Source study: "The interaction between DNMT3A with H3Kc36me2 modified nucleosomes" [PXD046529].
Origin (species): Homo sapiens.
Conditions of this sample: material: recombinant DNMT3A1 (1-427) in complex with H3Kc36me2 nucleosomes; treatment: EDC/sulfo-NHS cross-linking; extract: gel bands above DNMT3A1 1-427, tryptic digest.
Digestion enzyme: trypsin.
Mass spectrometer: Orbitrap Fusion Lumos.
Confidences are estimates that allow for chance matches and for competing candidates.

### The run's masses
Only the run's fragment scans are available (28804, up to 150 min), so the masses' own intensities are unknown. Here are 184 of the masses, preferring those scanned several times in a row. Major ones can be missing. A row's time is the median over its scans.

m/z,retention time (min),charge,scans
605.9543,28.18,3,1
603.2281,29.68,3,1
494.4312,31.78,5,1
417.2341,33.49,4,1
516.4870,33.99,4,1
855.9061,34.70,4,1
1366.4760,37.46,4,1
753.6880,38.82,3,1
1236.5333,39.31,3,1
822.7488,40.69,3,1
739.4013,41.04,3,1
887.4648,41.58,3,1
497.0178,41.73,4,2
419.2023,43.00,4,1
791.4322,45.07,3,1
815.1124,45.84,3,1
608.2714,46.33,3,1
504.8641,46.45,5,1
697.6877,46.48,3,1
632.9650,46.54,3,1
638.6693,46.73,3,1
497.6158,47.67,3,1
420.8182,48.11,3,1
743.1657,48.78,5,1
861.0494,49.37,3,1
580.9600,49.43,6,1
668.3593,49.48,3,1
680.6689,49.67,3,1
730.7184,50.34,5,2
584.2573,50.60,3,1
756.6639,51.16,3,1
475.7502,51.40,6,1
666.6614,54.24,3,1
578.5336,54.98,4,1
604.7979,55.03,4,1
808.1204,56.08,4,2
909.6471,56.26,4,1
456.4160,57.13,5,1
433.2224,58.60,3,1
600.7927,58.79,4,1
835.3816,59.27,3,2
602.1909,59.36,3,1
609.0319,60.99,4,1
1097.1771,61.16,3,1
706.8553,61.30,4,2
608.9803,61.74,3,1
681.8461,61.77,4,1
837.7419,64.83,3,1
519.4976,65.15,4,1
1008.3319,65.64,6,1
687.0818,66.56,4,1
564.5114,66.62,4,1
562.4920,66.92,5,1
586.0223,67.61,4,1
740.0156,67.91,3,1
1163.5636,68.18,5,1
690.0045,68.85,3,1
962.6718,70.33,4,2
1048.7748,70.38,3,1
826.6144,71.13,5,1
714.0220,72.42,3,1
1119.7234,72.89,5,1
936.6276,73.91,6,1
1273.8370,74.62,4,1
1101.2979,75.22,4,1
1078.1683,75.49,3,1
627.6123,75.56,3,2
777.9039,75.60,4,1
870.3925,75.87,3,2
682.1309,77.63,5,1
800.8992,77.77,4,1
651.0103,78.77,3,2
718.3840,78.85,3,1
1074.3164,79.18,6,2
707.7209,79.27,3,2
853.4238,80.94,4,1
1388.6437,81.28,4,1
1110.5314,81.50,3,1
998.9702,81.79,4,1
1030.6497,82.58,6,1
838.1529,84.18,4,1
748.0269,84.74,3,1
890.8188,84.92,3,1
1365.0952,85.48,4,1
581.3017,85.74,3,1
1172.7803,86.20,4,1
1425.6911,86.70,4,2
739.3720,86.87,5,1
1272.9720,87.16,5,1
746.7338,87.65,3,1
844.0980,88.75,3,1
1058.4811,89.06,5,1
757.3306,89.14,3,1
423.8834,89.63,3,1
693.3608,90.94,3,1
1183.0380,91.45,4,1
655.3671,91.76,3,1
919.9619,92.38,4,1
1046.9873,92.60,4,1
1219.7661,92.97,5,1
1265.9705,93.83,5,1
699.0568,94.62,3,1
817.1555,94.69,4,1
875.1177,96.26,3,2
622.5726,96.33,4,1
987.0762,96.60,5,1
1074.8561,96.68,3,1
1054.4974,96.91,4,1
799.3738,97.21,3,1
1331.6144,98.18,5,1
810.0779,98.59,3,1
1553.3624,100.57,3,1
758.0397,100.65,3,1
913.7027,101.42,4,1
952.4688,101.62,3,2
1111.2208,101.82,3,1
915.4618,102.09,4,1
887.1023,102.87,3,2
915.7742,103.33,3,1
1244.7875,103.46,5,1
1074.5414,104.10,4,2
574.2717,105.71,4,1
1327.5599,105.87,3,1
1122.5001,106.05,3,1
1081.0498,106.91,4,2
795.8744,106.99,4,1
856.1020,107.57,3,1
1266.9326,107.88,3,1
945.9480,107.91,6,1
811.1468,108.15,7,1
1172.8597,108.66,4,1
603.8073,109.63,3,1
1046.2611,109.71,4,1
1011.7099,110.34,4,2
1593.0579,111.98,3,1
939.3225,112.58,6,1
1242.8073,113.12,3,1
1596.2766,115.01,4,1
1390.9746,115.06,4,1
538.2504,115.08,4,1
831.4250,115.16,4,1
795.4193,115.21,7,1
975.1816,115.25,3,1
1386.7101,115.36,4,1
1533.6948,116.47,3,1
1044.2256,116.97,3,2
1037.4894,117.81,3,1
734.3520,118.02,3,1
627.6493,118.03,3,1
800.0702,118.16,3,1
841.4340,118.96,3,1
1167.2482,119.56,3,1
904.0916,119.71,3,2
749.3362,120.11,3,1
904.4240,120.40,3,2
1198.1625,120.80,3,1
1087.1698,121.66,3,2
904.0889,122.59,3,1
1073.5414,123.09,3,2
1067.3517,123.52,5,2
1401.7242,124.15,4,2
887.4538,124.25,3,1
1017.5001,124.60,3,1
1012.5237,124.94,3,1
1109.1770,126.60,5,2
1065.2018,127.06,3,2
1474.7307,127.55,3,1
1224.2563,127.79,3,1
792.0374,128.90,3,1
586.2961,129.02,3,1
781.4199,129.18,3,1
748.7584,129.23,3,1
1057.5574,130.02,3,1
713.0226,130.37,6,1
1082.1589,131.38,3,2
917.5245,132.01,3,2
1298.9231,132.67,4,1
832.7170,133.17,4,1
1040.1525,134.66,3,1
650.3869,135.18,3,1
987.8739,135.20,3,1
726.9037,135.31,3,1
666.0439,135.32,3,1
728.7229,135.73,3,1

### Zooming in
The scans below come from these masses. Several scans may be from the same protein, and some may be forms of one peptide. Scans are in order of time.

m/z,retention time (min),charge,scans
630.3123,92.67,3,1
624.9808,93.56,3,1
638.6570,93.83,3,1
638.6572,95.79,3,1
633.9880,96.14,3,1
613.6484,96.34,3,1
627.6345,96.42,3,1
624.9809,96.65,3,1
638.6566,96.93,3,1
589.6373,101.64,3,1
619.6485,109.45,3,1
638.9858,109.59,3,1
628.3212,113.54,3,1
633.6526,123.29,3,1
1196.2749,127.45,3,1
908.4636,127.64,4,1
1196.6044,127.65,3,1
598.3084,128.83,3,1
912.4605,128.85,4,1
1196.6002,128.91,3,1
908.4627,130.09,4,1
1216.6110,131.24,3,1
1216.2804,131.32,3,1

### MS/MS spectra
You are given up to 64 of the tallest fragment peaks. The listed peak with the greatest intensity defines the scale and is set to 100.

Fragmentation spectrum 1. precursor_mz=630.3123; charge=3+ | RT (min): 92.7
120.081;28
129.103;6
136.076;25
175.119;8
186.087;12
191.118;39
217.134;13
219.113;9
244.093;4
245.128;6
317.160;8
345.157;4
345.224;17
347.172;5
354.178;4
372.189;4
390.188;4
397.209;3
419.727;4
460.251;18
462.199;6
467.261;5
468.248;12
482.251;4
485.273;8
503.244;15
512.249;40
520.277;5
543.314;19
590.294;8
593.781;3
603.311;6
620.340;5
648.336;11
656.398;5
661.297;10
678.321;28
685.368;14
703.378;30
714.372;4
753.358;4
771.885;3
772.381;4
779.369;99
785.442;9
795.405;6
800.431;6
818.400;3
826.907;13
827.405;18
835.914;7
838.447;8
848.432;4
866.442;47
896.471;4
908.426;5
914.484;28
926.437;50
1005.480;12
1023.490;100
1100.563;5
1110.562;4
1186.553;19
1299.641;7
Peptide: AFQDKLYPFTW[Dioxidation]DAVR (confidence 0.90)
Labelled peaks:
- 120.081: F immonium
- 136.076: Y immonium
- 175.119: y1
- 191.118: a2
- 217.134: internal-PF-CO
- 219.113: b2
- 244.093: internal-QD
- 245.128: internal-PF
- 345.224: y3
- 347.172: b3
- 372.189: internal-QDK
- 390.188: y6^2
- 460.251: y4
- 462.199: b4
- 482.251: b8^2
- 485.273: internal-QDKL
- 503.244: y8-H2O^2
- 512.249: y8^2
- 520.277: internal-DKLY
- 590.294: b5
- 593.781: y9^2
- 661.297: y5-NH3
- 678.321: y5
- 685.368: b6-H2O
- 703.378: b6
- 714.372: y11^2
- 771.885: y12^2
- 772.381: y12^2 M+1
- 779.369: y6
- 826.907: y13-H2O^2
- 827.405: y13-NH3^2
- 835.914: y13^2
- 838.447: a7
- 848.432: b7-H2O
- 866.442: b7
- 908.426: y7-H2O
- 926.437: y7
- 1005.480: y8-H2O
- 1023.490: y8
- 1110.562: b9
- 1186.553: y9
- 1299.641: y10

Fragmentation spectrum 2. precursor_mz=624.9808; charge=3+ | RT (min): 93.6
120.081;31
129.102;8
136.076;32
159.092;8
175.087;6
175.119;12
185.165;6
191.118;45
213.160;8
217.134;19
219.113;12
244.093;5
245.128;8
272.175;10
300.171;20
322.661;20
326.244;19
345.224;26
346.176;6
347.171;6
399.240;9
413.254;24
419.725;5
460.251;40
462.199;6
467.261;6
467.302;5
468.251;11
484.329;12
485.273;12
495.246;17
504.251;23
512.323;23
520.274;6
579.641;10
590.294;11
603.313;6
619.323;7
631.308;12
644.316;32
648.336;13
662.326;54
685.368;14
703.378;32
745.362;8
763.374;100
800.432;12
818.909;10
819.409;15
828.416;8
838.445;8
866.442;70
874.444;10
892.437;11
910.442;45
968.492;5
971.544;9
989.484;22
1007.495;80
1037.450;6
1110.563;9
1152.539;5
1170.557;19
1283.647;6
Compared with scan 1, the neutral mass is about 15.99 Da lighter. The peaks in common include that scan's b4, b5, b6, b7, b9, y1, y3 and y4. Moved by the same mass, divided by the ion's charge: that scan's y5 to 662.326, y6 to 763.374, y7 to 910.442, y8 to 1007.495, y8^2 to 504.251.
Peptide: AFQDKLYPFTW[Oxidation]DAVR (confidence 0.90)
Labelled peaks:
- 120.081: F immonium
- 136.076: Y immonium
- 159.092: W immonium
- 175.119: y1
- 191.118: a2
- 217.134: internal-PF-CO
- 219.113: b2
- 244.093: internal-QD
- 245.128: internal-PF
- 322.661: y5-H2O^2
- 345.224: y3
- 346.176: internal-PFT
- 347.171: b3
- 460.251: y4
- 462.199: b4
- 485.273: internal-QDKL
- 495.246: y8-H2O^2
- 504.251: y8^2
- 520.274: internal-DKLY
- 590.294: b5
- 644.316: y5-H2O
- 662.326: y5
- 685.368: b6-H2O
- 703.378: b6
- 745.362: y6-H2O
- 763.374: y6
- 818.909: y13-H2O^2
- 819.409: y13-NH3^2
- 838.445: a7
- 866.442: b7
- 892.437: y7-H2O
- 910.442: y7
- 989.484: y8-H2O
- 1007.495: y8
- 1110.563: b9
- 1152.539: y9-H2O
- 1170.557: y9
- 1283.647: y10

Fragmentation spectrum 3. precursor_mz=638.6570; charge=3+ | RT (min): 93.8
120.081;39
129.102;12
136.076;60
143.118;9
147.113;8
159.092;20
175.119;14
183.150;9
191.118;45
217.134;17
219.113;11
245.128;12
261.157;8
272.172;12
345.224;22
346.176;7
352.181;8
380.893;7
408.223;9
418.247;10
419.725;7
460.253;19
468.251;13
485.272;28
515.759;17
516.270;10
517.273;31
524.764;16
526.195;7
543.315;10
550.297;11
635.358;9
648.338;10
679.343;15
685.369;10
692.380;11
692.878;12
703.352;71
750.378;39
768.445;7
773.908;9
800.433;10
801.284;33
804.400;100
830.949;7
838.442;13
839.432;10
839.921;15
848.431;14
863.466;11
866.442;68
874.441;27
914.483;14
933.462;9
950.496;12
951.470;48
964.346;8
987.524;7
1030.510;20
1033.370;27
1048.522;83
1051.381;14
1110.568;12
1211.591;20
Compared with scan 1, this peptide measures about 25.03 Da heavier. The peaks in common include scan 1's b2, b7, b9, y1 and y3. Moved by the same mass, divided by the ion's charge: that scan's y5 to 703.352, y6 to 804.400, y7 to 951.470, y8 to 1048.522, y8^2 to 524.764.
Peptide: AFQDKLYPFTWD[Carbamidomethyl]AVR (confidence 0.75) / none of these (confidence 0.25)
Labelled peaks:
- 120.081: F immonium
- 136.076: Y immonium
- 159.092: W immonium
- 175.119: y1
- 191.118: a2
- 217.134: internal-PF-CO
- 219.113: b2
- 245.128: internal-PF
- 345.224: y3
- 346.176: internal-PFT
- 352.181: y5^2
- 485.272: internal-QDKL
- 515.759: y8-H2O^2
- 517.273: y4
- 524.764: y8^2
- 685.369: b6-H2O
- 703.352: y5
- 804.400: y6
- 838.442: a7
- 839.921: y13-NH3^2
- 848.431: y13^2
- 866.442: b7
- 933.462: y7-H2O
- 951.470: y7
- 1030.510: y8-H2O
- 1048.522: y8
- 1110.568: b9

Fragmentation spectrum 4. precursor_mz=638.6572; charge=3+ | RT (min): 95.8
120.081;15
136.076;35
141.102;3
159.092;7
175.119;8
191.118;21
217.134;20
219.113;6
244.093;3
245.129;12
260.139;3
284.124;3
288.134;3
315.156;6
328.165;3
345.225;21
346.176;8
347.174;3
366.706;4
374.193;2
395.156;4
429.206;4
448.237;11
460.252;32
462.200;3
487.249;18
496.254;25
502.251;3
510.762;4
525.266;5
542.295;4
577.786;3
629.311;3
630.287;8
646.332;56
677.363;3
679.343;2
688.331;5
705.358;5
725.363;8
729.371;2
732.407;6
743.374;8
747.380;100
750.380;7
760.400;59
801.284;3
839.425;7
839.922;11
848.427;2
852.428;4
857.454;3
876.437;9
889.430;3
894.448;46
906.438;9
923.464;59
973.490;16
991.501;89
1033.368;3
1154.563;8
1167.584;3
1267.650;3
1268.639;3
Compared with scan 1, the neutral mass is about 25.03 Da heavier. The peaks in common include that scan's b2, b3, b4, y1, y3 and y4. Moved by the same mass, divided by the ion's charge: that scan's y13^2 to 848.427.
Peptide: AFQDK[Carbamidomethyl]LYPFTWDAVR (confidence 0.85) / none of these (confidence 0.15)
Labelled peaks:
- 120.081: F immonium
- 136.076: Y immonium
- 159.092: W immonium
- 175.119: y1
- 191.118: a2
- 217.134: internal-PF-CO
- 219.113: b2
- 244.093: internal-QD
- 245.129: internal-PF
- 260.139: internal-TW-CO
- 288.134: internal-TW
- 315.156: b5-H2O^2
- 328.165: internal-PFT-H2O
- 345.225: y3
- 346.176: internal-PFT
- 347.174: b3
- 374.193: y6^2
- 429.206: internal-QDK[Carbamidomethyl]
- 460.252: y4
- 462.200: b4
- 487.249: y8-H2O^2
- 496.254: y8^2
- 502.251: b8-NH3^2
- 510.762: b8^2
- 542.295: internal-QDK[Carbamidomethyl]L
- 577.786: y9^2
- 629.311: b5-H2O
- 630.287: b5-NH3
- 646.332: y5
- 729.371: y6-H2O
- 732.407: a6
- 743.374: b6-NH3
- 747.380: y6
- 760.400: b6
- 839.425: y13-H2O^2
- 839.922: y13-NH3^2
- 848.427: y13^2
- 876.437: y7-H2O
- 894.448: y7
- 906.438: b7-NH3
- 923.464: b7
- 973.490: y8-H2O
- 991.501: y8
- 1154.563: y9
- 1167.584: b9
- 1267.650: y10
- 1268.639: b10

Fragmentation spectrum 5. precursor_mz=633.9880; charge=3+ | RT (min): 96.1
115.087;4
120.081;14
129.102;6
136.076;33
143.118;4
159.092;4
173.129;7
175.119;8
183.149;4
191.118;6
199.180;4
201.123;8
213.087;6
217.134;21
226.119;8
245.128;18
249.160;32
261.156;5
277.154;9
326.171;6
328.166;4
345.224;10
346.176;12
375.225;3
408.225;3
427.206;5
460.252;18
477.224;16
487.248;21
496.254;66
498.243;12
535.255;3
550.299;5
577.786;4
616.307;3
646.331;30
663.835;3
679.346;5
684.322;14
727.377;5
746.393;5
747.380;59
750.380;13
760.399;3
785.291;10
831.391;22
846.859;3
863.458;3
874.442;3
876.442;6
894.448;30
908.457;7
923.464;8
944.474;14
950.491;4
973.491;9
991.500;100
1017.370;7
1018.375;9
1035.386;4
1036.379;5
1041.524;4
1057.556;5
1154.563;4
Peptide: [Acetyl]-AFQDKLYPFTWDAVR with an M+1 precursor (confidence 0.55) / AFQDK[Acetyl]LYPFTWDAVR with an M+1 precursor (confidence 0.40)
These differ only in where the modification sits.
Labelled peaks for the first candidate:
- 120.081: F immonium
- 136.076: Y immonium
- 159.092: W immonium
- 175.119: y1
- 217.134: internal-PF-CO
- 245.128: internal-PF
- 249.160: internal-LY-CO
- 277.154: internal-LY
- 328.166: internal-PFT-H2O
- 345.224: y3
- 346.176: internal-PFT
- 460.252: y4
- 487.248: y8-H2O^2
- 496.254: y8^2
- 577.786: y9^2
- 646.331: y5
- 727.377: b6-H2O
- 747.380: y6
- 876.442: y7-H2O
- 894.448: y7
- 908.457: b7
- 973.491: y8-H2O
- 991.500: y8
- 1154.563: y9

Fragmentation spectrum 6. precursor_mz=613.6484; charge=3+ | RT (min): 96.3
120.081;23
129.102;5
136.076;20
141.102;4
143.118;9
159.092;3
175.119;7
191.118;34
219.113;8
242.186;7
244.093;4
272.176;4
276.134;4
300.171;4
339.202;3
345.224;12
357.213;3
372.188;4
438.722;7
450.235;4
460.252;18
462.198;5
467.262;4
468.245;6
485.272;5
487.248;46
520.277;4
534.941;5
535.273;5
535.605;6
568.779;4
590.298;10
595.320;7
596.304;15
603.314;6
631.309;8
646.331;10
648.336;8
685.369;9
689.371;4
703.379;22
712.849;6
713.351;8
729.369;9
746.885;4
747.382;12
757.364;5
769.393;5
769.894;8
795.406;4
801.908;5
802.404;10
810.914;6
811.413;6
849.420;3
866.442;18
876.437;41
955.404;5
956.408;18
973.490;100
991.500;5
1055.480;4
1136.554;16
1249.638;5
Against scan 4, this peptide measures about 75.03 Da lighter. Recurring here: scan 4's b2, b4, y1, y3, y4 and y5. Shifted by that mass, divided by the ion's charge: that scan's y13^2 to 810.914.
Peptide: AFQDKLYPFT[Dehydrated]WDAVR (confidence 0.85) / none of these (confidence 0.15)
Labelled peaks:
- 120.081: F immonium
- 136.076: Y immonium
- 159.092: W immonium
- 175.119: y1
- 191.118: a2
- 219.113: b2
- 242.186: internal-KL
- 244.093: internal-QD
- 276.134: internal-FQ
- 345.224: y3
- 357.213: internal-DKL
- 372.188: internal-QDK
- 438.722: y7^2
- 460.252: y4
- 462.198: b4
- 485.272: internal-QDKL
- 487.248: y8^2
- 520.277: internal-DKLY
- 568.779: y9^2
- 590.298: b5
- 646.331: y5
- 685.369: b6-H2O
- 689.371: y11^2
- 703.379: b6
- 729.369: y6
- 746.885: y12^2
- 801.908: y13-H2O^2
- 802.404: y13-NH3^2
- 810.914: y13^2
- 811.413: y13^2 M+1
- 849.420: b7-NH3
- 866.442: b7
- 876.437: y7
- 973.490: y8
- 1136.554: y9
- 1249.638: y10

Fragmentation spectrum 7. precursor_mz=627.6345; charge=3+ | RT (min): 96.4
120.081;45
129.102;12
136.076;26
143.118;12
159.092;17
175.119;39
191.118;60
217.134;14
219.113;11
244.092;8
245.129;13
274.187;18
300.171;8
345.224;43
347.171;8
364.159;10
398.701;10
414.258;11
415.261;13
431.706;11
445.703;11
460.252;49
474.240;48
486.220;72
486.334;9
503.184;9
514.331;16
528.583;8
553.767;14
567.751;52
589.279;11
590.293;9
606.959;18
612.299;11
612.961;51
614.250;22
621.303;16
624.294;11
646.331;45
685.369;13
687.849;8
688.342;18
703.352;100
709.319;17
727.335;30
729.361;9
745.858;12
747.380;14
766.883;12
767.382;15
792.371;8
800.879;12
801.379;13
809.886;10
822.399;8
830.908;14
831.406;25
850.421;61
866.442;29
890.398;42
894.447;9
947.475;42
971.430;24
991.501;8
Against scan 4, this peptide measures about 33.07 Da lighter. Recurring here: scan 4's b3, y1, y3, y4, y5, y6, y7 and y8. Shifted by that mass: scan 4's b6 to 727.335, b7 to 890.398.
Peptide: AFQDKLYPFTWDAVR, carrying an aluminium ion in place of three protons (+23.958 Da) at an undetermined site (confidence 0.90)
Labelled peaks:
- 120.081: F immonium
- 136.076: Y immonium
- 159.092: W immonium
- 175.119: y1
- 191.118: a2
- 219.113: b2
- 274.187: y2
- 345.224: y3
- 347.171: b3
- 445.703: b7^2
- 460.252: y4
- 614.250: b5
- 646.331: y5
- 709.319: b6-H2O
- 727.335: b6
- 729.361: y6-H2O
- 747.380: y6
- 890.398: b7
- 894.447: y7
- 991.501: y8

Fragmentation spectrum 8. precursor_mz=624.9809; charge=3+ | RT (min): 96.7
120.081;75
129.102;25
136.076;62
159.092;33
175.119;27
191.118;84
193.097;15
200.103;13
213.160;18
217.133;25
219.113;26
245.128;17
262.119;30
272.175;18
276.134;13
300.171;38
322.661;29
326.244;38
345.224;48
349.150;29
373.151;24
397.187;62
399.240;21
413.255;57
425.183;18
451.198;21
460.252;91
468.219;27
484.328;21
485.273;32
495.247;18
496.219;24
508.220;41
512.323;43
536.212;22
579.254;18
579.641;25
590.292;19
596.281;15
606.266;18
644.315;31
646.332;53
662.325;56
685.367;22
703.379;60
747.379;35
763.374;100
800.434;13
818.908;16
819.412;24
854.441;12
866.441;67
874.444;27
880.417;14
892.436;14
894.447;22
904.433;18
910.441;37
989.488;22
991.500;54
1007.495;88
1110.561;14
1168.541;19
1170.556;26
Same precursor as scan 2, but 3 min later. Recurring here: scan 2's y1, y3, y4, y5, y6, y7, y8 and y9.
Peptide: AFQDKLYPFTW[Oxidation]DAVR (confidence 0.75) / none of these (confidence 0.25)
Labelled peaks:
- 120.081: F immonium
- 136.076: Y immonium
- 159.092: W immonium
- 175.119: y1
- 191.118: a2
- 217.133: internal-PF-CO
- 219.113: b2
- 245.128: internal-PF
- 276.134: internal-FQ
- 322.661: y5-H2O^2
- 345.224: y3
- 451.198: internal-FTW[Oxidation]
- 460.252: y4
- 485.273: internal-QDKL
- 495.247: y8-H2O^2
- 590.292: b5
- 644.315: y5-H2O
- 662.325: y5
- 685.367: b6-H2O
- 703.379: b6
- 763.374: y6
- 818.908: y13-H2O^2
- 819.412: y13-H2O^2 M+1
- 866.441: b7
- 892.436: y7-H2O
- 910.441: y7
- 989.488: y8-H2O
- 1007.495: y8
- 1110.561: b9
- 1170.556: y9

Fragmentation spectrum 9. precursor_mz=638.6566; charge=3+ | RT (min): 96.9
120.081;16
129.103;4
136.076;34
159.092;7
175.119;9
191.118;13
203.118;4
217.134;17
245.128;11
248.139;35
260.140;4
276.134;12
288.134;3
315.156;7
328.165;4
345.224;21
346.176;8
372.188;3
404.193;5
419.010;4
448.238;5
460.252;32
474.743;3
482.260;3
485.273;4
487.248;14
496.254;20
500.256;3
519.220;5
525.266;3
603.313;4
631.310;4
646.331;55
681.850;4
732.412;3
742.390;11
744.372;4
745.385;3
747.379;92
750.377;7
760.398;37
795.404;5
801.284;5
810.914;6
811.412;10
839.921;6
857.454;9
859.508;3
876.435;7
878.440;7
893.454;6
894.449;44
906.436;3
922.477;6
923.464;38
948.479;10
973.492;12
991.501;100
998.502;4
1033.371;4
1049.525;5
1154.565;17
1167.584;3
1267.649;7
Same precursor as scan 4. A modification may sit on another residue here, which would move the fragments between the two sites. Recurring here: scan 4's y4, y5, y6, y7, y8, y8^2, y9 and y10.
Peptide: [Carbamidomethyl]-AFQDKLYPFTWDAVR (confidence 0.90)
Labelled peaks:
- 120.081: F immonium
- 136.076: Y immonium
- 159.092: W immonium
- 175.119: y1
- 217.134: internal-PF-CO
- 245.128: internal-PF
- 248.139: a2
- 260.140: internal-TW-CO
- 276.134: b2
- 288.134: internal-TW
- 315.156: b5-H2O^2
- 328.165: internal-PFT-H2O
- 345.224: y3
- 346.176: internal-PFT
- 372.188: b6-NH3^2
- 404.193: b3
- 460.252: y4
- 485.273: internal-QDKL
- 487.248: y8-H2O^2
- 496.254: y8^2
- 519.220: b4
- 646.331: y5
- 742.390: b6-H2O
- 747.379: y6
- 760.398: b6
- 810.914: y13-H2O^2
- 811.412: y13-NH3^2
- 876.435: y7-H2O
- 893.454: y14^2
- 894.449: y7
- 906.436: b7-NH3
- 923.464: b7
- 973.492: y8-H2O
- 991.501: y8
- 1154.565: y9
- 1167.584: b9
- 1267.649: y10

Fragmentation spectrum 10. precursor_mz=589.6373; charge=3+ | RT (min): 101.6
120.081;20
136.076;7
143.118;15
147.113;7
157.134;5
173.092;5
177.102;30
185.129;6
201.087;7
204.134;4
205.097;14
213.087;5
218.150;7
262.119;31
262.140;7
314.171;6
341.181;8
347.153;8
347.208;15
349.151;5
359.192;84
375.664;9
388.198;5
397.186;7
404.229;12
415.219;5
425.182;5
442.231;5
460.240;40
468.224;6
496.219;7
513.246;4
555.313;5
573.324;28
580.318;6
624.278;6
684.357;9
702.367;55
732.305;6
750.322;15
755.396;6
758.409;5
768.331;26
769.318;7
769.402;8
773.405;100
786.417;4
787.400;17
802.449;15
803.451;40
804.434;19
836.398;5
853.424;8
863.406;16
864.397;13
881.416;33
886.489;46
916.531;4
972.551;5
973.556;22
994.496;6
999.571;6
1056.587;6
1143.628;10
Peptide: FGGYAQSGLLAEITPDK (confidence 0.99)
Labelled peaks:
- 120.081: F immonium
- 136.076: Y immonium
- 147.113: y1
- 157.134: internal-LA-CO
- 173.092: internal-AE-CO
- 177.102: a2
- 185.129: internal-LA
- 201.087: internal-AE
- 205.097: b2
- 213.087: internal-PD
- 262.119: b3
- 262.140: y2
- 314.171: internal-LAE
- 341.181: y3-H2O
- 349.151: internal-GGYA
- 359.192: y3
- 397.186: a4
- 415.219: internal-AEIT
- 425.182: b4
- 442.231: y4-H2O
- 460.240: y4
- 468.224: a5
- 496.219: b5
- 555.313: y5-H2O
- 573.324: y5
- 624.278: b6
- 684.357: y6-H2O
- 702.367: y6
- 750.322: b8-H2O
- 755.396: y7-H2O
- 768.331: b8
- 773.405: y7
- 853.424: a9
- 863.406: b9-H2O
- 864.397: b9-NH3
- 881.416: b9
- 886.489: y8
- 994.496: b10
- 999.571: y9
- 1056.587: y10
- 1143.628: y11

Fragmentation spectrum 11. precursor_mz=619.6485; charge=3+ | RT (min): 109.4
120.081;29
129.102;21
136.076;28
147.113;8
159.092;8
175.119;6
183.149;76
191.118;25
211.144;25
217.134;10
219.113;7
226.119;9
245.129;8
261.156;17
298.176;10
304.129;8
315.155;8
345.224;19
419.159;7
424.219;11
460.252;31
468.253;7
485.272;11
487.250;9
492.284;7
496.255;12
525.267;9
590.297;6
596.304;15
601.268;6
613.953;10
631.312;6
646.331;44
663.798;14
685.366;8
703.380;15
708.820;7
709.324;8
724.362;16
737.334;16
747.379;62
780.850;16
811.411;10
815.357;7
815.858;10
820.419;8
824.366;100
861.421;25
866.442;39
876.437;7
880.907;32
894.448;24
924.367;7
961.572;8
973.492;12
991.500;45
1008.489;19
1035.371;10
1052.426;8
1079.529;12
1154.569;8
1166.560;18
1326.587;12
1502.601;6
Against scan 9, the neutral mass is about 57.02 Da lighter. The peaks in common include scan 9's y3, y4, y5, y6, y7, y8, y8^2 and y9. Moved by the same mass: that scan's b2 to 219.113, b6 to 703.380, b7 to 866.442.
Peptide: AFQDKLYPFTWDAVR (confidence 0.99)
Labelled peaks:
- 120.081: F immonium
- 136.076: Y immonium
- 159.092: W immonium
- 175.119: y1
- 191.118: a2
- 217.134: internal-PF-CO
- 219.113: b2
- 245.129: internal-PF
- 315.155: y5-NH3^2
- 345.224: y3
- 460.252: y4
- 485.272: internal-QDKL
- 487.250: y8-H2O^2
- 496.255: y8^2
- 590.297: b5
- 646.331: y5
- 685.366: b6-H2O
- 703.380: b6
- 747.379: y6
- 811.411: y13-NH3^2
- 866.442: b7
- 876.437: y7-H2O
- 894.448: y7
- 973.492: y8-H2O
- 991.500: y8
- 1154.569: y9

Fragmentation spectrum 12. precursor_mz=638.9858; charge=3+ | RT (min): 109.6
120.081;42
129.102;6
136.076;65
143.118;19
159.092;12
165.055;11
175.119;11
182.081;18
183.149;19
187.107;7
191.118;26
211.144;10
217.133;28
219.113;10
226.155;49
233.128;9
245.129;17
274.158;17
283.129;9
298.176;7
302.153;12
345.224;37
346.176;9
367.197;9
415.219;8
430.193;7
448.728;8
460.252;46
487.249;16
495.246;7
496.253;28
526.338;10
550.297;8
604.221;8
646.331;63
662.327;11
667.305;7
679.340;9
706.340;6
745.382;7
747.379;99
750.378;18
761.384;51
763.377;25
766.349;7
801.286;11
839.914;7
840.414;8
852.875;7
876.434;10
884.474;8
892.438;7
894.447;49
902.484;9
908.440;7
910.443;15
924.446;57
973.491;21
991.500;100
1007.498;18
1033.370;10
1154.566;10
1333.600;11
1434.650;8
Relative to scan 4, this peptide measures about 0.99 Da heavier. Shared peaks include scan 4's y3, y4, y5, y6, y7, y8, y8^2 and y9. Shifted by that mass: that scan's b6 to 761.384, b7 to 924.446.
Peptide: AFQDK[Carboxymethyl]LYPFTWDAVR (confidence 0.70) / none of these (confidence 0.30)
Labelled peaks:
- 120.081: F immonium
- 136.076: Y immonium
- 159.092: W immonium
- 175.119: y1
- 191.118: a2
- 217.133: internal-PF-CO
- 219.113: b2
- 245.129: internal-PF
- 345.224: y3
- 346.176: internal-PFT
- 415.219: internal-DK[Carboxymethyl]L
- 430.193: internal-QDK[Carboxymethyl]
- 460.252: y4
- 487.249: y8-H2O^2
- 496.253: y8^2
- 646.331: y5
- 747.379: y6
- 761.384: b6
- 839.914: y13-H2O^2
- 840.414: y13-NH3^2
- 876.434: y7-H2O
- 894.447: y7
- 924.446: b7
- 973.491: y8-H2O
- 991.500: y8
- 1154.566: y9

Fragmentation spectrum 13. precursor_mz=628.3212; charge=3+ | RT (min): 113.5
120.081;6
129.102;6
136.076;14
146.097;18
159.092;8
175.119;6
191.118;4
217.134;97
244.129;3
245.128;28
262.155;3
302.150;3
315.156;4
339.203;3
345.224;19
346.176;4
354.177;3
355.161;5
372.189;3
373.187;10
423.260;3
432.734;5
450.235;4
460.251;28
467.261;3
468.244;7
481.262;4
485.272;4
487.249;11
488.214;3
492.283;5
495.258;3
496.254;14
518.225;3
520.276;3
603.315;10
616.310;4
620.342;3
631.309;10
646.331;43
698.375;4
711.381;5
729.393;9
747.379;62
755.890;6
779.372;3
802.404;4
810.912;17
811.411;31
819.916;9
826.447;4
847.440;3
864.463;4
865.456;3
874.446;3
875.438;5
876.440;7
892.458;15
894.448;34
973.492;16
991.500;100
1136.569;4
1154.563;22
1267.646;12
Compared with scan 11, this peptide measures about 26.02 Da heavier. The peaks in common include scan 11's y3, y4, y5, y6, y7, y8, y8^2 and y9. Shifted by that mass: that scan's b2 to 245.128, b5 to 616.310, b6 to 729.393, b7 to 892.458.
Peptide: [Delta:H(2)C(2)]-AFQDKLYPFTWDAVR (confidence 0.80) / none of these (confidence 0.20)
Labelled peaks:
- 120.081: F immonium
- 136.076: Y immonium
- 159.092: W immonium
- 175.119: y1
- 217.134: a2
- 244.129: internal-DK
- 245.128: b2
- 315.156: y5-NH3^2
- 345.224: y3
- 346.176: internal-PFT
- 372.189: internal-QDK
- 373.187: b3
- 460.251: y4
- 485.272: internal-QDKL
- 487.249: y8-H2O^2
- 488.214: b4
- 495.258: b8^2
- 496.254: y8^2
- 520.276: internal-DKLY
- 616.310: b5
- 646.331: y5
- 698.375: y11^2
- 711.381: b6-H2O
- 729.393: b6
- 747.379: y6
- 755.890: y12^2
- 810.912: y13-H2O^2
- 811.411: y13-NH3^2
- 819.916: y13^2
- 864.463: a7
- 874.446: b7-H2O
- 875.438: b7-NH3
- 876.440: y7-H2O
- 892.458: b7
- 894.448: y7
- 973.492: y8-H2O
- 991.500: y8
- 1136.569: b9
- 1154.563: y9
- 1267.646: y10

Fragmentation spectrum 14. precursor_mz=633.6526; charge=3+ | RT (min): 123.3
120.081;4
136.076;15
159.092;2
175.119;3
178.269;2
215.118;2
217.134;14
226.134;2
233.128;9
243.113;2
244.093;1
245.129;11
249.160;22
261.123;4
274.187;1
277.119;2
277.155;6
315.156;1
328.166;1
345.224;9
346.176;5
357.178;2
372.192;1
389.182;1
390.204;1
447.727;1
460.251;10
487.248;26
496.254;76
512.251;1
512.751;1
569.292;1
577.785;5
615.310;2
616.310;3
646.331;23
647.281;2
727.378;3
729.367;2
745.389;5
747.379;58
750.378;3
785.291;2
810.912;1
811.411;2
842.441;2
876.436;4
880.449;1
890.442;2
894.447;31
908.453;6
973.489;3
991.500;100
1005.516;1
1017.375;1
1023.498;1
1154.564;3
Compared with scan 9, this peptide measures about 15.01 Da lighter. Recurring here: scan 9's y3, y4, y5, y6, y7, y8, y8^2 and y9. Moved by the same mass: that scan's b2 to 261.123, b3 to 389.182, b6 to 745.389, b7 to 908.453.
Peptide: [Acetyl]-AFQDKLYPFTWDAVR (confidence 0.90)
Labelled peaks:
- 120.081: F immonium
- 136.076: Y immonium
- 159.092: W immonium
- 175.119: y1
- 217.134: internal-PF-CO
- 233.128: a2
- 243.113: b2-H2O
- 244.093: internal-QD
- 245.129: internal-PF
- 249.160: internal-LY-CO
- 261.123: b2
- 274.187: y2
- 277.155: internal-LY
- 315.156: y5-NH3^2
- 328.166: internal-PFT-H2O
- 345.224: y3
- 346.176: internal-PFT
- 389.182: b3
- 447.727: y7^2
- 460.251: y4
- 487.248: y8-H2O^2
- 496.254: y8^2
- 577.785: y9^2
- 646.331: y5
- 647.281: internal-PFTWD
- 727.378: b6-H2O
- 729.367: y6-H2O
- 745.389: b6
- 747.379: y6
- 810.912: y13-H2O^2
- 811.411: y13-NH3^2
- 876.436: y7-H2O
- 890.442: b7-H2O
- 894.447: y7
- 908.453: b7
- 973.489: y8-H2O
- 991.500: y8
- 1154.564: y9

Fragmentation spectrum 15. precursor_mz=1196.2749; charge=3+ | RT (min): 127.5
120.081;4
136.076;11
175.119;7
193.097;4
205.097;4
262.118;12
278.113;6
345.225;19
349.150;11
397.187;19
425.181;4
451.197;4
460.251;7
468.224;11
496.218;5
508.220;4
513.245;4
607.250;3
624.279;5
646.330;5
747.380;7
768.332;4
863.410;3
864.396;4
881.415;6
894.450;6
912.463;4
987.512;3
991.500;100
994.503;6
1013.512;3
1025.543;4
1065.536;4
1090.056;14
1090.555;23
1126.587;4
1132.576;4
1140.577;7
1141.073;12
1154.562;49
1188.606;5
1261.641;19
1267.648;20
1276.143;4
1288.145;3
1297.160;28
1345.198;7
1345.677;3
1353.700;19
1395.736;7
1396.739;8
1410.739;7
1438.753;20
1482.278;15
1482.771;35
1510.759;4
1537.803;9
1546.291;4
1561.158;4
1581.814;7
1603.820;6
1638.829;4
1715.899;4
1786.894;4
Relative to scan 6, this peptide measures about 1747.88 Da heavier. Shared peaks include that scan's y1, y3, y4 and y5.
Peptide: FGGYAQSGLLAEITPD[Dehydrated]KAFQDKLYPFTWDAVR (confidence 0.80) / none of these (confidence 0.20)
Labelled peaks:
- 120.081: F immonium
- 136.076: Y immonium
- 175.119: y1
- 205.097: b2
- 262.118: b3
- 278.113: internal-GGY
- 345.225: y3
- 349.150: internal-GGYA
- 397.187: a4
- 425.181: b4
- 460.251: y4
- 468.224: a5
- 496.218: b5
- 607.250: b6-NH3
- 624.279: b6
- 646.330: y5
- 747.380: y6
- 768.332: b8
- 863.410: b9-H2O
- 864.396: b9-NH3
- 881.415: b9
- 894.450: y7
- 991.500: y8
- 994.503: b10
- 1065.536: b11
- 1090.056: y18^2
- 1090.555: y18^2 M+1
- 1140.577: y19^2
- 1141.073: y19^2 M+1
- 1154.562: y9
- 1188.606: y20-NH3^2
- 1261.641: y21^2
- 1267.648: y10
- 1288.145: y22-H2O^2
- 1297.160: y22^2
- 1345.198: y23-NH3^2
- 1353.700: y23^2
- 1395.736: y11
- 1396.739: y11 M+1
- 1438.753: y25^2
- 1482.278: y26^2
- 1482.771: y26^2 M+1
- 1510.759: y12
- 1546.291: y27^2
- 1581.814: y28^2
- 1638.829: y13

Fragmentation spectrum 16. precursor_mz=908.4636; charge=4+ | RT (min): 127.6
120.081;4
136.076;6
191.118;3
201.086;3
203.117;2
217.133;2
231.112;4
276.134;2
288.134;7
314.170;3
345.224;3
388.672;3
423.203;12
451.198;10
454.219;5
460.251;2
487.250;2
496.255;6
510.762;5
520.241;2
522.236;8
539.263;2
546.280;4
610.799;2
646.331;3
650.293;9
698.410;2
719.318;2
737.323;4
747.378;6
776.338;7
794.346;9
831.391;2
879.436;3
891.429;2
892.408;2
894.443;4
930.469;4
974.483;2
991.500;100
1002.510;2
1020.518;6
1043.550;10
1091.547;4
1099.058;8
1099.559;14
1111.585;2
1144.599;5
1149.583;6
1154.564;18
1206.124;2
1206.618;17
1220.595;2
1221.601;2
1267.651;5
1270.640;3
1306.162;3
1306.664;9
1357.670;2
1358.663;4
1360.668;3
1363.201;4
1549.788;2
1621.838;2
Against scan 4, this peptide measures about 1716.88 Da heavier. The peaks in common include scan 4's y4, y5, y6, y7, y8, y8^2, y9 and y10.
Peptide: [Delta:H(2)C(2)]-FGGYAQSGLLAEITPDKAFQDKLYPFTWDAVR (confidence 0.85) / none of these (confidence 0.15)
Labelled peaks:
- 120.081: F immonium
- 136.076: Y immonium
- 201.086: internal-AE
- 203.117: a2
- 231.112: b2
- 276.134: internal-FQ
- 288.134: b3
- 314.170: internal-LAE
- 345.224: y3
- 423.203: a4
- 451.198: b4
- 460.251: y4
- 487.250: y8-H2O^2
- 496.255: y8^2
- 522.236: b5
- 646.331: y5
- 650.293: b6
- 719.318: b7-H2O
- 737.323: b7
- 747.378: y6
- 776.338: b8-H2O
- 794.346: b8
- 879.436: b17-NH3^2
- 894.443: y7
- 991.500: y8
- 1002.510: b10-H2O
- 1020.518: b10
- 1091.547: b11
- 1099.058: y18^2
- 1099.559: y18^2 M+1
- 1149.583: y19^2
- 1154.564: y9
- 1206.124: y20^2
- 1220.595: b12
- 1221.601: b12 M+1
- 1267.651: y10
- 1270.640: y21^2
- 1306.162: y22^2

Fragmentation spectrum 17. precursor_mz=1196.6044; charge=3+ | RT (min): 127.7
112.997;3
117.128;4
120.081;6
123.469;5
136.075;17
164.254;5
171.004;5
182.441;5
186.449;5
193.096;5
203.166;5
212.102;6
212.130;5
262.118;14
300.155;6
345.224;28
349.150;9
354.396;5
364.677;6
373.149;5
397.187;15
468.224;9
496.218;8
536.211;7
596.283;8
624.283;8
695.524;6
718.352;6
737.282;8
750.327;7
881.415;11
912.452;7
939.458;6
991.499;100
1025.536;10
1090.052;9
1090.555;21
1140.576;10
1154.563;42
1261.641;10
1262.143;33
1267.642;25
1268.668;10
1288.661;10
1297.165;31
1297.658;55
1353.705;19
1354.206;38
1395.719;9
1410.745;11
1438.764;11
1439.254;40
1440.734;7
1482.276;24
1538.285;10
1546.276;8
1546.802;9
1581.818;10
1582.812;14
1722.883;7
Peptide: FGGYAQSGLLAEITPDKAFQ[Ammonia-loss]DKLYPFTWDAVR (confidence 0.35) / none of these (confidence 0.65)
Labelled peaks:
- 120.081: F immonium
- 136.075: Y immonium
- 262.118: b3
- 345.224: y3
- 349.150: internal-GGYA
- 373.149: internal-WDA
- 468.224: a5
- 496.218: b5
- 596.283: a6
- 624.283: b6
- 750.327: b8-H2O
- 881.415: b9
- 991.499: y8
- 1090.555: y18^2
- 1154.563: y9
- 1262.143: y21^2
- 1267.642: y10
- 1288.661: y22-H2O^2
- 1297.658: y22^2
- 1354.206: y23^2
- 1395.719: y11
- 1410.745: y24^2
- 1439.254: y25^2
- 1538.285: y27-NH3^2
- 1546.802: y27^2

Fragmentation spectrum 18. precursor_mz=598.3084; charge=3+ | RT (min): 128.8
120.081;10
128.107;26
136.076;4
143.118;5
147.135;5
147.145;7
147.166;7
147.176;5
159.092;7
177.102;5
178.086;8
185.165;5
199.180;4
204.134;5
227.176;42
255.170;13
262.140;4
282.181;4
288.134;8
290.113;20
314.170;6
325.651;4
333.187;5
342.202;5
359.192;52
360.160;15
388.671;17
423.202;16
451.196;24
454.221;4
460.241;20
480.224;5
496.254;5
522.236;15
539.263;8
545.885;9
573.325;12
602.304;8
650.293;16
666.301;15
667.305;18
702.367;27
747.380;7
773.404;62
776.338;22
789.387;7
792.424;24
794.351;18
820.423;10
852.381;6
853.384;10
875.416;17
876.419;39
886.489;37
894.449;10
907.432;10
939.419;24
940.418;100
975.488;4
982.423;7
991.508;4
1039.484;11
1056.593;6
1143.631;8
Against scan 10, the neutral mass is about 26.01 Da heavier. Shared peaks include scan 10's y3, y4, y5, y6, y7, y8, y10 and y11. Shifted by that mass: that scan's b3 to 288.134, b4 to 451.196, b5 to 522.236, b6 to 650.293, b8 to 794.351.
Peptide: [Delta:H(2)C(2)]-FGGYAQSGLLAEITPDK (confidence 0.85) / none of these (confidence 0.15)
Labelled peaks:
- 120.081: F immonium
- 136.076: Y immonium
- 262.140: y2
- 288.134: b3
- 314.170: internal-LAE
- 359.192: y3
- 423.202: a4
- 451.196: b4
- 460.241: y4
- 522.236: b5
- 573.325: y5
- 650.293: b6
- 702.367: y6
- 773.404: y7
- 776.338: b8-H2O
- 794.351: b8
- 886.489: y8
- 907.432: b9
- 1056.593: y10
- 1143.631: y11

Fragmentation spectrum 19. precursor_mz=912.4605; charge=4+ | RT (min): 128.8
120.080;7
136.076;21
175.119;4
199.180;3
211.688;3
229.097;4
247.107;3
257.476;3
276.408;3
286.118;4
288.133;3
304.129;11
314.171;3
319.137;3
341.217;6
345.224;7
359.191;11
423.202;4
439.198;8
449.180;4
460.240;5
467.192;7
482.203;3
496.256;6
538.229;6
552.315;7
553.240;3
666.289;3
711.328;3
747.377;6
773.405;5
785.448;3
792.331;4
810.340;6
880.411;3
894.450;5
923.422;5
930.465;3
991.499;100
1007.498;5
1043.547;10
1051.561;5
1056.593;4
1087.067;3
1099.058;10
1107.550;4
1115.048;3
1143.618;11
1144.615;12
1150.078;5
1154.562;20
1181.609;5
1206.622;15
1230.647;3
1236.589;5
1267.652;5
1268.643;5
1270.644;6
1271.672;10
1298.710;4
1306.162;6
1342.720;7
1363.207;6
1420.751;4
Relative to scan 14, this peptide measures about 1747.88 Da heavier. Recurring here: scan 14's y1, y3, y6, y7, y8, y8^2 and y9.
Peptide: [Acetyl]-FGGYAQSGLLAEITPDKAFQDKLYPFTWDAVR (confidence 0.85) / none of these (confidence 0.15)
Labelled peaks:
- 120.080: F immonium
- 136.076: Y immonium
- 175.119: y1
- 229.097: b2-H2O
- 247.107: b2
- 286.118: b3-H2O
- 288.133: internal-TW
- 304.129: b3
- 314.171: internal-LAE
- 345.224: y3
- 439.198: a4
- 449.180: b4-H2O
- 467.192: b4
- 496.256: y8^2
- 538.229: b5
- 666.289: b6
- 747.377: y6
- 792.331: b8-H2O
- 810.340: b8
- 894.450: y7
- 923.422: b9
- 991.499: y8
- 1099.058: y18^2
- 1107.550: b11
- 1154.562: y9
- 1236.589: b12
- 1267.652: y10
- 1270.644: y21^2
- 1306.162: y22^2

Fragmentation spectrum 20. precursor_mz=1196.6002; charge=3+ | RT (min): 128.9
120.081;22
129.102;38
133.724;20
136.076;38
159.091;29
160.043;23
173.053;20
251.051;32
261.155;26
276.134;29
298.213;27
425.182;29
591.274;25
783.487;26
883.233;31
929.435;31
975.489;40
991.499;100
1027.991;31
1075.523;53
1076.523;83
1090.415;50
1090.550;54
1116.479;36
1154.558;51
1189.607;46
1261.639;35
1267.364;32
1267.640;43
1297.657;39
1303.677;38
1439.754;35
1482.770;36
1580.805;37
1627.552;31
Peptide: FGGYAQSGLLAEITPDKAFQ[Ammonia-loss]DKLYPFTWDAVR (confidence 0.35) / none of these (confidence 0.65)
Labelled peaks:
- 120.081: F immonium
- 136.076: Y immonium
- 159.091: W immonium
- 298.213: internal-LLA
- 425.182: b4
- 975.489: b19-NH3^2
- 991.499: y8
- 1090.550: y18^2
- 1154.558: y9
- 1267.640: y10
- 1297.657: y22^2
- 1482.770: y26^2

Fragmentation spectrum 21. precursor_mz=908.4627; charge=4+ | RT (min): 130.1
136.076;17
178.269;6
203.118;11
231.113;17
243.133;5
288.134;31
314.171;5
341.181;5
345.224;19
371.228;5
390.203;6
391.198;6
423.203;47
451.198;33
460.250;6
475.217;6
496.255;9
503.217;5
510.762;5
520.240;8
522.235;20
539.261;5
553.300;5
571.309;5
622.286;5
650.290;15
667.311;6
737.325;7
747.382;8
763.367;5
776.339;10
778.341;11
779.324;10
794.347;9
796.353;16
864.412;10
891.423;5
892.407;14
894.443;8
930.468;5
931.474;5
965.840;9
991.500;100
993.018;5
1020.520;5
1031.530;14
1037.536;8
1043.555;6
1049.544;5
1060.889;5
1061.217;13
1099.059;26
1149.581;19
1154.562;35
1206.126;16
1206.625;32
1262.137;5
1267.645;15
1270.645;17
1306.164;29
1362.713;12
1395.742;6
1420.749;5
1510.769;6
The same precursor as scan 16, but 2 min later. The peaks in common include that scan's y8^2, y9, y10, y18^2, y19^2, y20^2, y21^2 and y22^2.
Peptide: [Delta:H(2)C(2)]-FGGYAQSGLLAEITPDKAFQDKLYPFTWDAVR (confidence 0.90)
Labelled peaks:
- 136.076: Y immonium
- 203.118: a2
- 231.113: b2
- 243.133: internal-EI
- 288.134: b3
- 314.171: internal-LAE
- 341.181: internal-PDK
- 345.224: y3
- 371.228: internal-SGLL
- 423.203: a4
- 451.198: b4
- 460.250: y4
- 496.255: y8^2
- 522.235: b5
- 650.290: b6
- 737.325: b7
- 747.382: y6
- 776.339: b8-H2O
- 794.347: b8
- 894.443: y7
- 991.500: y8
- 993.018: y16^2
- 1020.520: b10
- 1060.889: y28^3
- 1061.217: y28^3 M+1
- 1099.059: y18^2
- 1149.581: y19^2
- 1154.562: y9
- 1206.126: y20^2
- 1206.625: y20^2 M+1
- 1262.137: y21-NH3^2
- 1267.645: y10
- 1270.645: y21^2
- 1306.164: y22^2
- 1362.713: y23^2
- 1395.742: y11
- 1510.769: y12

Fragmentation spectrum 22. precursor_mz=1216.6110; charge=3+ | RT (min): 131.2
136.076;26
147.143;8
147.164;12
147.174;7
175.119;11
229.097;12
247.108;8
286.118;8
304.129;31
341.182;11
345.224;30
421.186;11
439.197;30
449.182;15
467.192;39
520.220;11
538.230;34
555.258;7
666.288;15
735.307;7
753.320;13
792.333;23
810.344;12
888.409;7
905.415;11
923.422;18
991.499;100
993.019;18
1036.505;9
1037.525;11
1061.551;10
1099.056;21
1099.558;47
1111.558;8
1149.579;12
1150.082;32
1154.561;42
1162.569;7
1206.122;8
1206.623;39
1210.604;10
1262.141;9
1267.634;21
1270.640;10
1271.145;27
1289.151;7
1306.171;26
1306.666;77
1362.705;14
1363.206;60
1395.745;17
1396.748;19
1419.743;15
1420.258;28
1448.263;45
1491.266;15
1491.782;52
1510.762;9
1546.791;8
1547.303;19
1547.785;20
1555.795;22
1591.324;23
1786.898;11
Peptide: unknown

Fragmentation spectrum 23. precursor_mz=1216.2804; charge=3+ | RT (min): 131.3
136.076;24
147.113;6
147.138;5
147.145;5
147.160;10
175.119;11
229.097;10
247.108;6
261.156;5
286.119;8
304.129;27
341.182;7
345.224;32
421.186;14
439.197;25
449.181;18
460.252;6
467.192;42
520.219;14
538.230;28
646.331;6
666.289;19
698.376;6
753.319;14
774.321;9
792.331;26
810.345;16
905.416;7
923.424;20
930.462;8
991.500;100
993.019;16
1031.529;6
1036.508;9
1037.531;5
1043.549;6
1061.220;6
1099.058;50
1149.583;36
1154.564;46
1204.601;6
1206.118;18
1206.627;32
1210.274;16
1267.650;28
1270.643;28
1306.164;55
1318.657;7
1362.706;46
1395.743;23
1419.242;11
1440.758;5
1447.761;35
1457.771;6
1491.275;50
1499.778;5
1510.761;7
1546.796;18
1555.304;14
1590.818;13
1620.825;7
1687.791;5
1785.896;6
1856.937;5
Same neutral mass as scan 19, at another charge, but 2 min later. The peaks in common include scan 19's y1, y3, y8, y9, y10, y18^2, y21^2 and y22^2.
Peptide: [Acetyl]-FGGYAQSGLLAEITPDKAFQDKLYPFTWDAVR (confidence 0.85) / none of these (confidence 0.15)
Labelled peaks:
- 136.076: Y immonium
- 175.119: y1
- 229.097: b2-H2O
- 247.108: b2
- 286.119: b3-H2O
- 304.129: b3
- 341.182: internal-PDK
- 345.224: y3
- 439.197: a4
- 449.181: b4-H2O
- 460.252: y4
- 467.192: b4
- 520.219: b5-H2O
- 538.230: b5
- 646.331: y5
- 666.289: b6
- 698.376: y11^2
- 753.319: b7
- 792.331: b8-H2O
- 810.345: b8
- 905.416: b9-H2O
- 923.424: b9
- 991.500: y8
- 993.019: y16^2
- 1036.508: b10
- 1099.058: y18^2
- 1149.583: y19^2
- 1154.564: y9
- 1206.118: y20^2
- 1206.627: y20^2 M+1
- 1210.274: precursor-H2O^3
- 1267.650: y10
- 1270.643: y21^2
- 1306.164: y22^2
- 1362.706: y23^2
- 1395.743: y11
- 1419.242: y24^2
- 1447.761: y25^2
- 1491.275: y26^2
- 1510.761: y12
- 1546.796: y27-NH3^2
- 1555.304: y27^2
- 1590.818: y28^2
- 1620.825: y13-H2O
- 1785.896: y14
- 1856.937: y15

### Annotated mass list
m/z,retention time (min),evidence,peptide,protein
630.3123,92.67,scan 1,AFQDKLYPFTW[Dioxidation]DAVR,malE
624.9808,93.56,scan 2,AFQDKLYPFTW[Oxidation]DAVR,malE
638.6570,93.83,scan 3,AFQDKLYPFTWD[Carbamidomethyl]AVR (uncertain),"malE, if the peptide is right"
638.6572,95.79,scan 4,AFQDK[Carbamidomethyl]LYPFTWDAVR,malE
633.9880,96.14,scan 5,[Acetyl]-AFQDKLYPFTWDAVR with an M+1 precursor (site uncertain),malE
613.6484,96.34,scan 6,AFQDKLYPFT[Dehydrated]WDAVR,malE
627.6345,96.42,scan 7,AFQDKLYPFTWDAVR with an aluminium ion in place of three protons (+23.958 Da) (unlocalised),malE
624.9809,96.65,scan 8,AFQDKLYPFTW[Oxidation]DAVR (uncertain),"malE, if the peptide is right"
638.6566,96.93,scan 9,[Carbamidomethyl]-AFQDKLYPFTWDAVR,malE
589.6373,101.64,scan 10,FGGYAQSGLLAEITPDK,malE
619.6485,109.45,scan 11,AFQDKLYPFTWDAVR,malE
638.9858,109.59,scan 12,AFQDK[Carboxymethyl]LYPFTWDAVR (uncertain),"malE, if the peptide is right"
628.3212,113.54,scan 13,[Delta:H(2)C(2)]-AFQDKLYPFTWDAVR (uncertain),"malE, if the peptide is right"
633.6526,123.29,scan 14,[Acetyl]-AFQDKLYPFTWDAVR,malE
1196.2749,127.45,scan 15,FGGYAQSGLLAEITPD[Dehydrated]KAFQDKLYPFTWDAVR (uncertain),"malE, if the peptide is right"
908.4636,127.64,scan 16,[Delta:H(2)C(2)]-FGGYAQSGLLAEITPDKAFQDKLYPFTWDAVR,malE
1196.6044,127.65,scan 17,FGGYAQSGLLAEITPDKAFQ[Ammonia-loss]DKLYPFTWDAVR (only a guess),"malE, if the peptide is right"
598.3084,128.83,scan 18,[Delta:H(2)C(2)]-FGGYAQSGLLAEITPDK,malE
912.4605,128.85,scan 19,[Acetyl]-FGGYAQSGLLAEITPDKAFQDKLYPFTWDAVR,malE
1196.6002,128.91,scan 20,FGGYAQSGLLAEITPDKAFQ[Ammonia-loss]DKLYPFTWDAVR (only a guess),"malE, if the peptide is right"
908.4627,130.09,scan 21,[Delta:H(2)C(2)]-FGGYAQSGLLAEITPDKAFQDKLYPFTWDAVR,malE
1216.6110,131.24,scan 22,unlabelled,-
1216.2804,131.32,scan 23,[Acetyl]-FGGYAQSGLLAEITPDKAFQDKLYPFTWDAVR,malE

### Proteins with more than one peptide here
- Scans 1, 2, 4, 5, 6, 7, 9, 10, 11, 14, 16, 18, 19, 21 and 23: 3 peptides of Maltose/maltodextrin-binding periplasmic protein (malE, P0AEX9, Escherichia coli). These scans cover residues 93-124 of its 396 residues. Scans 3, 8, 12, 13, 15, 17 and 20 may belong here too.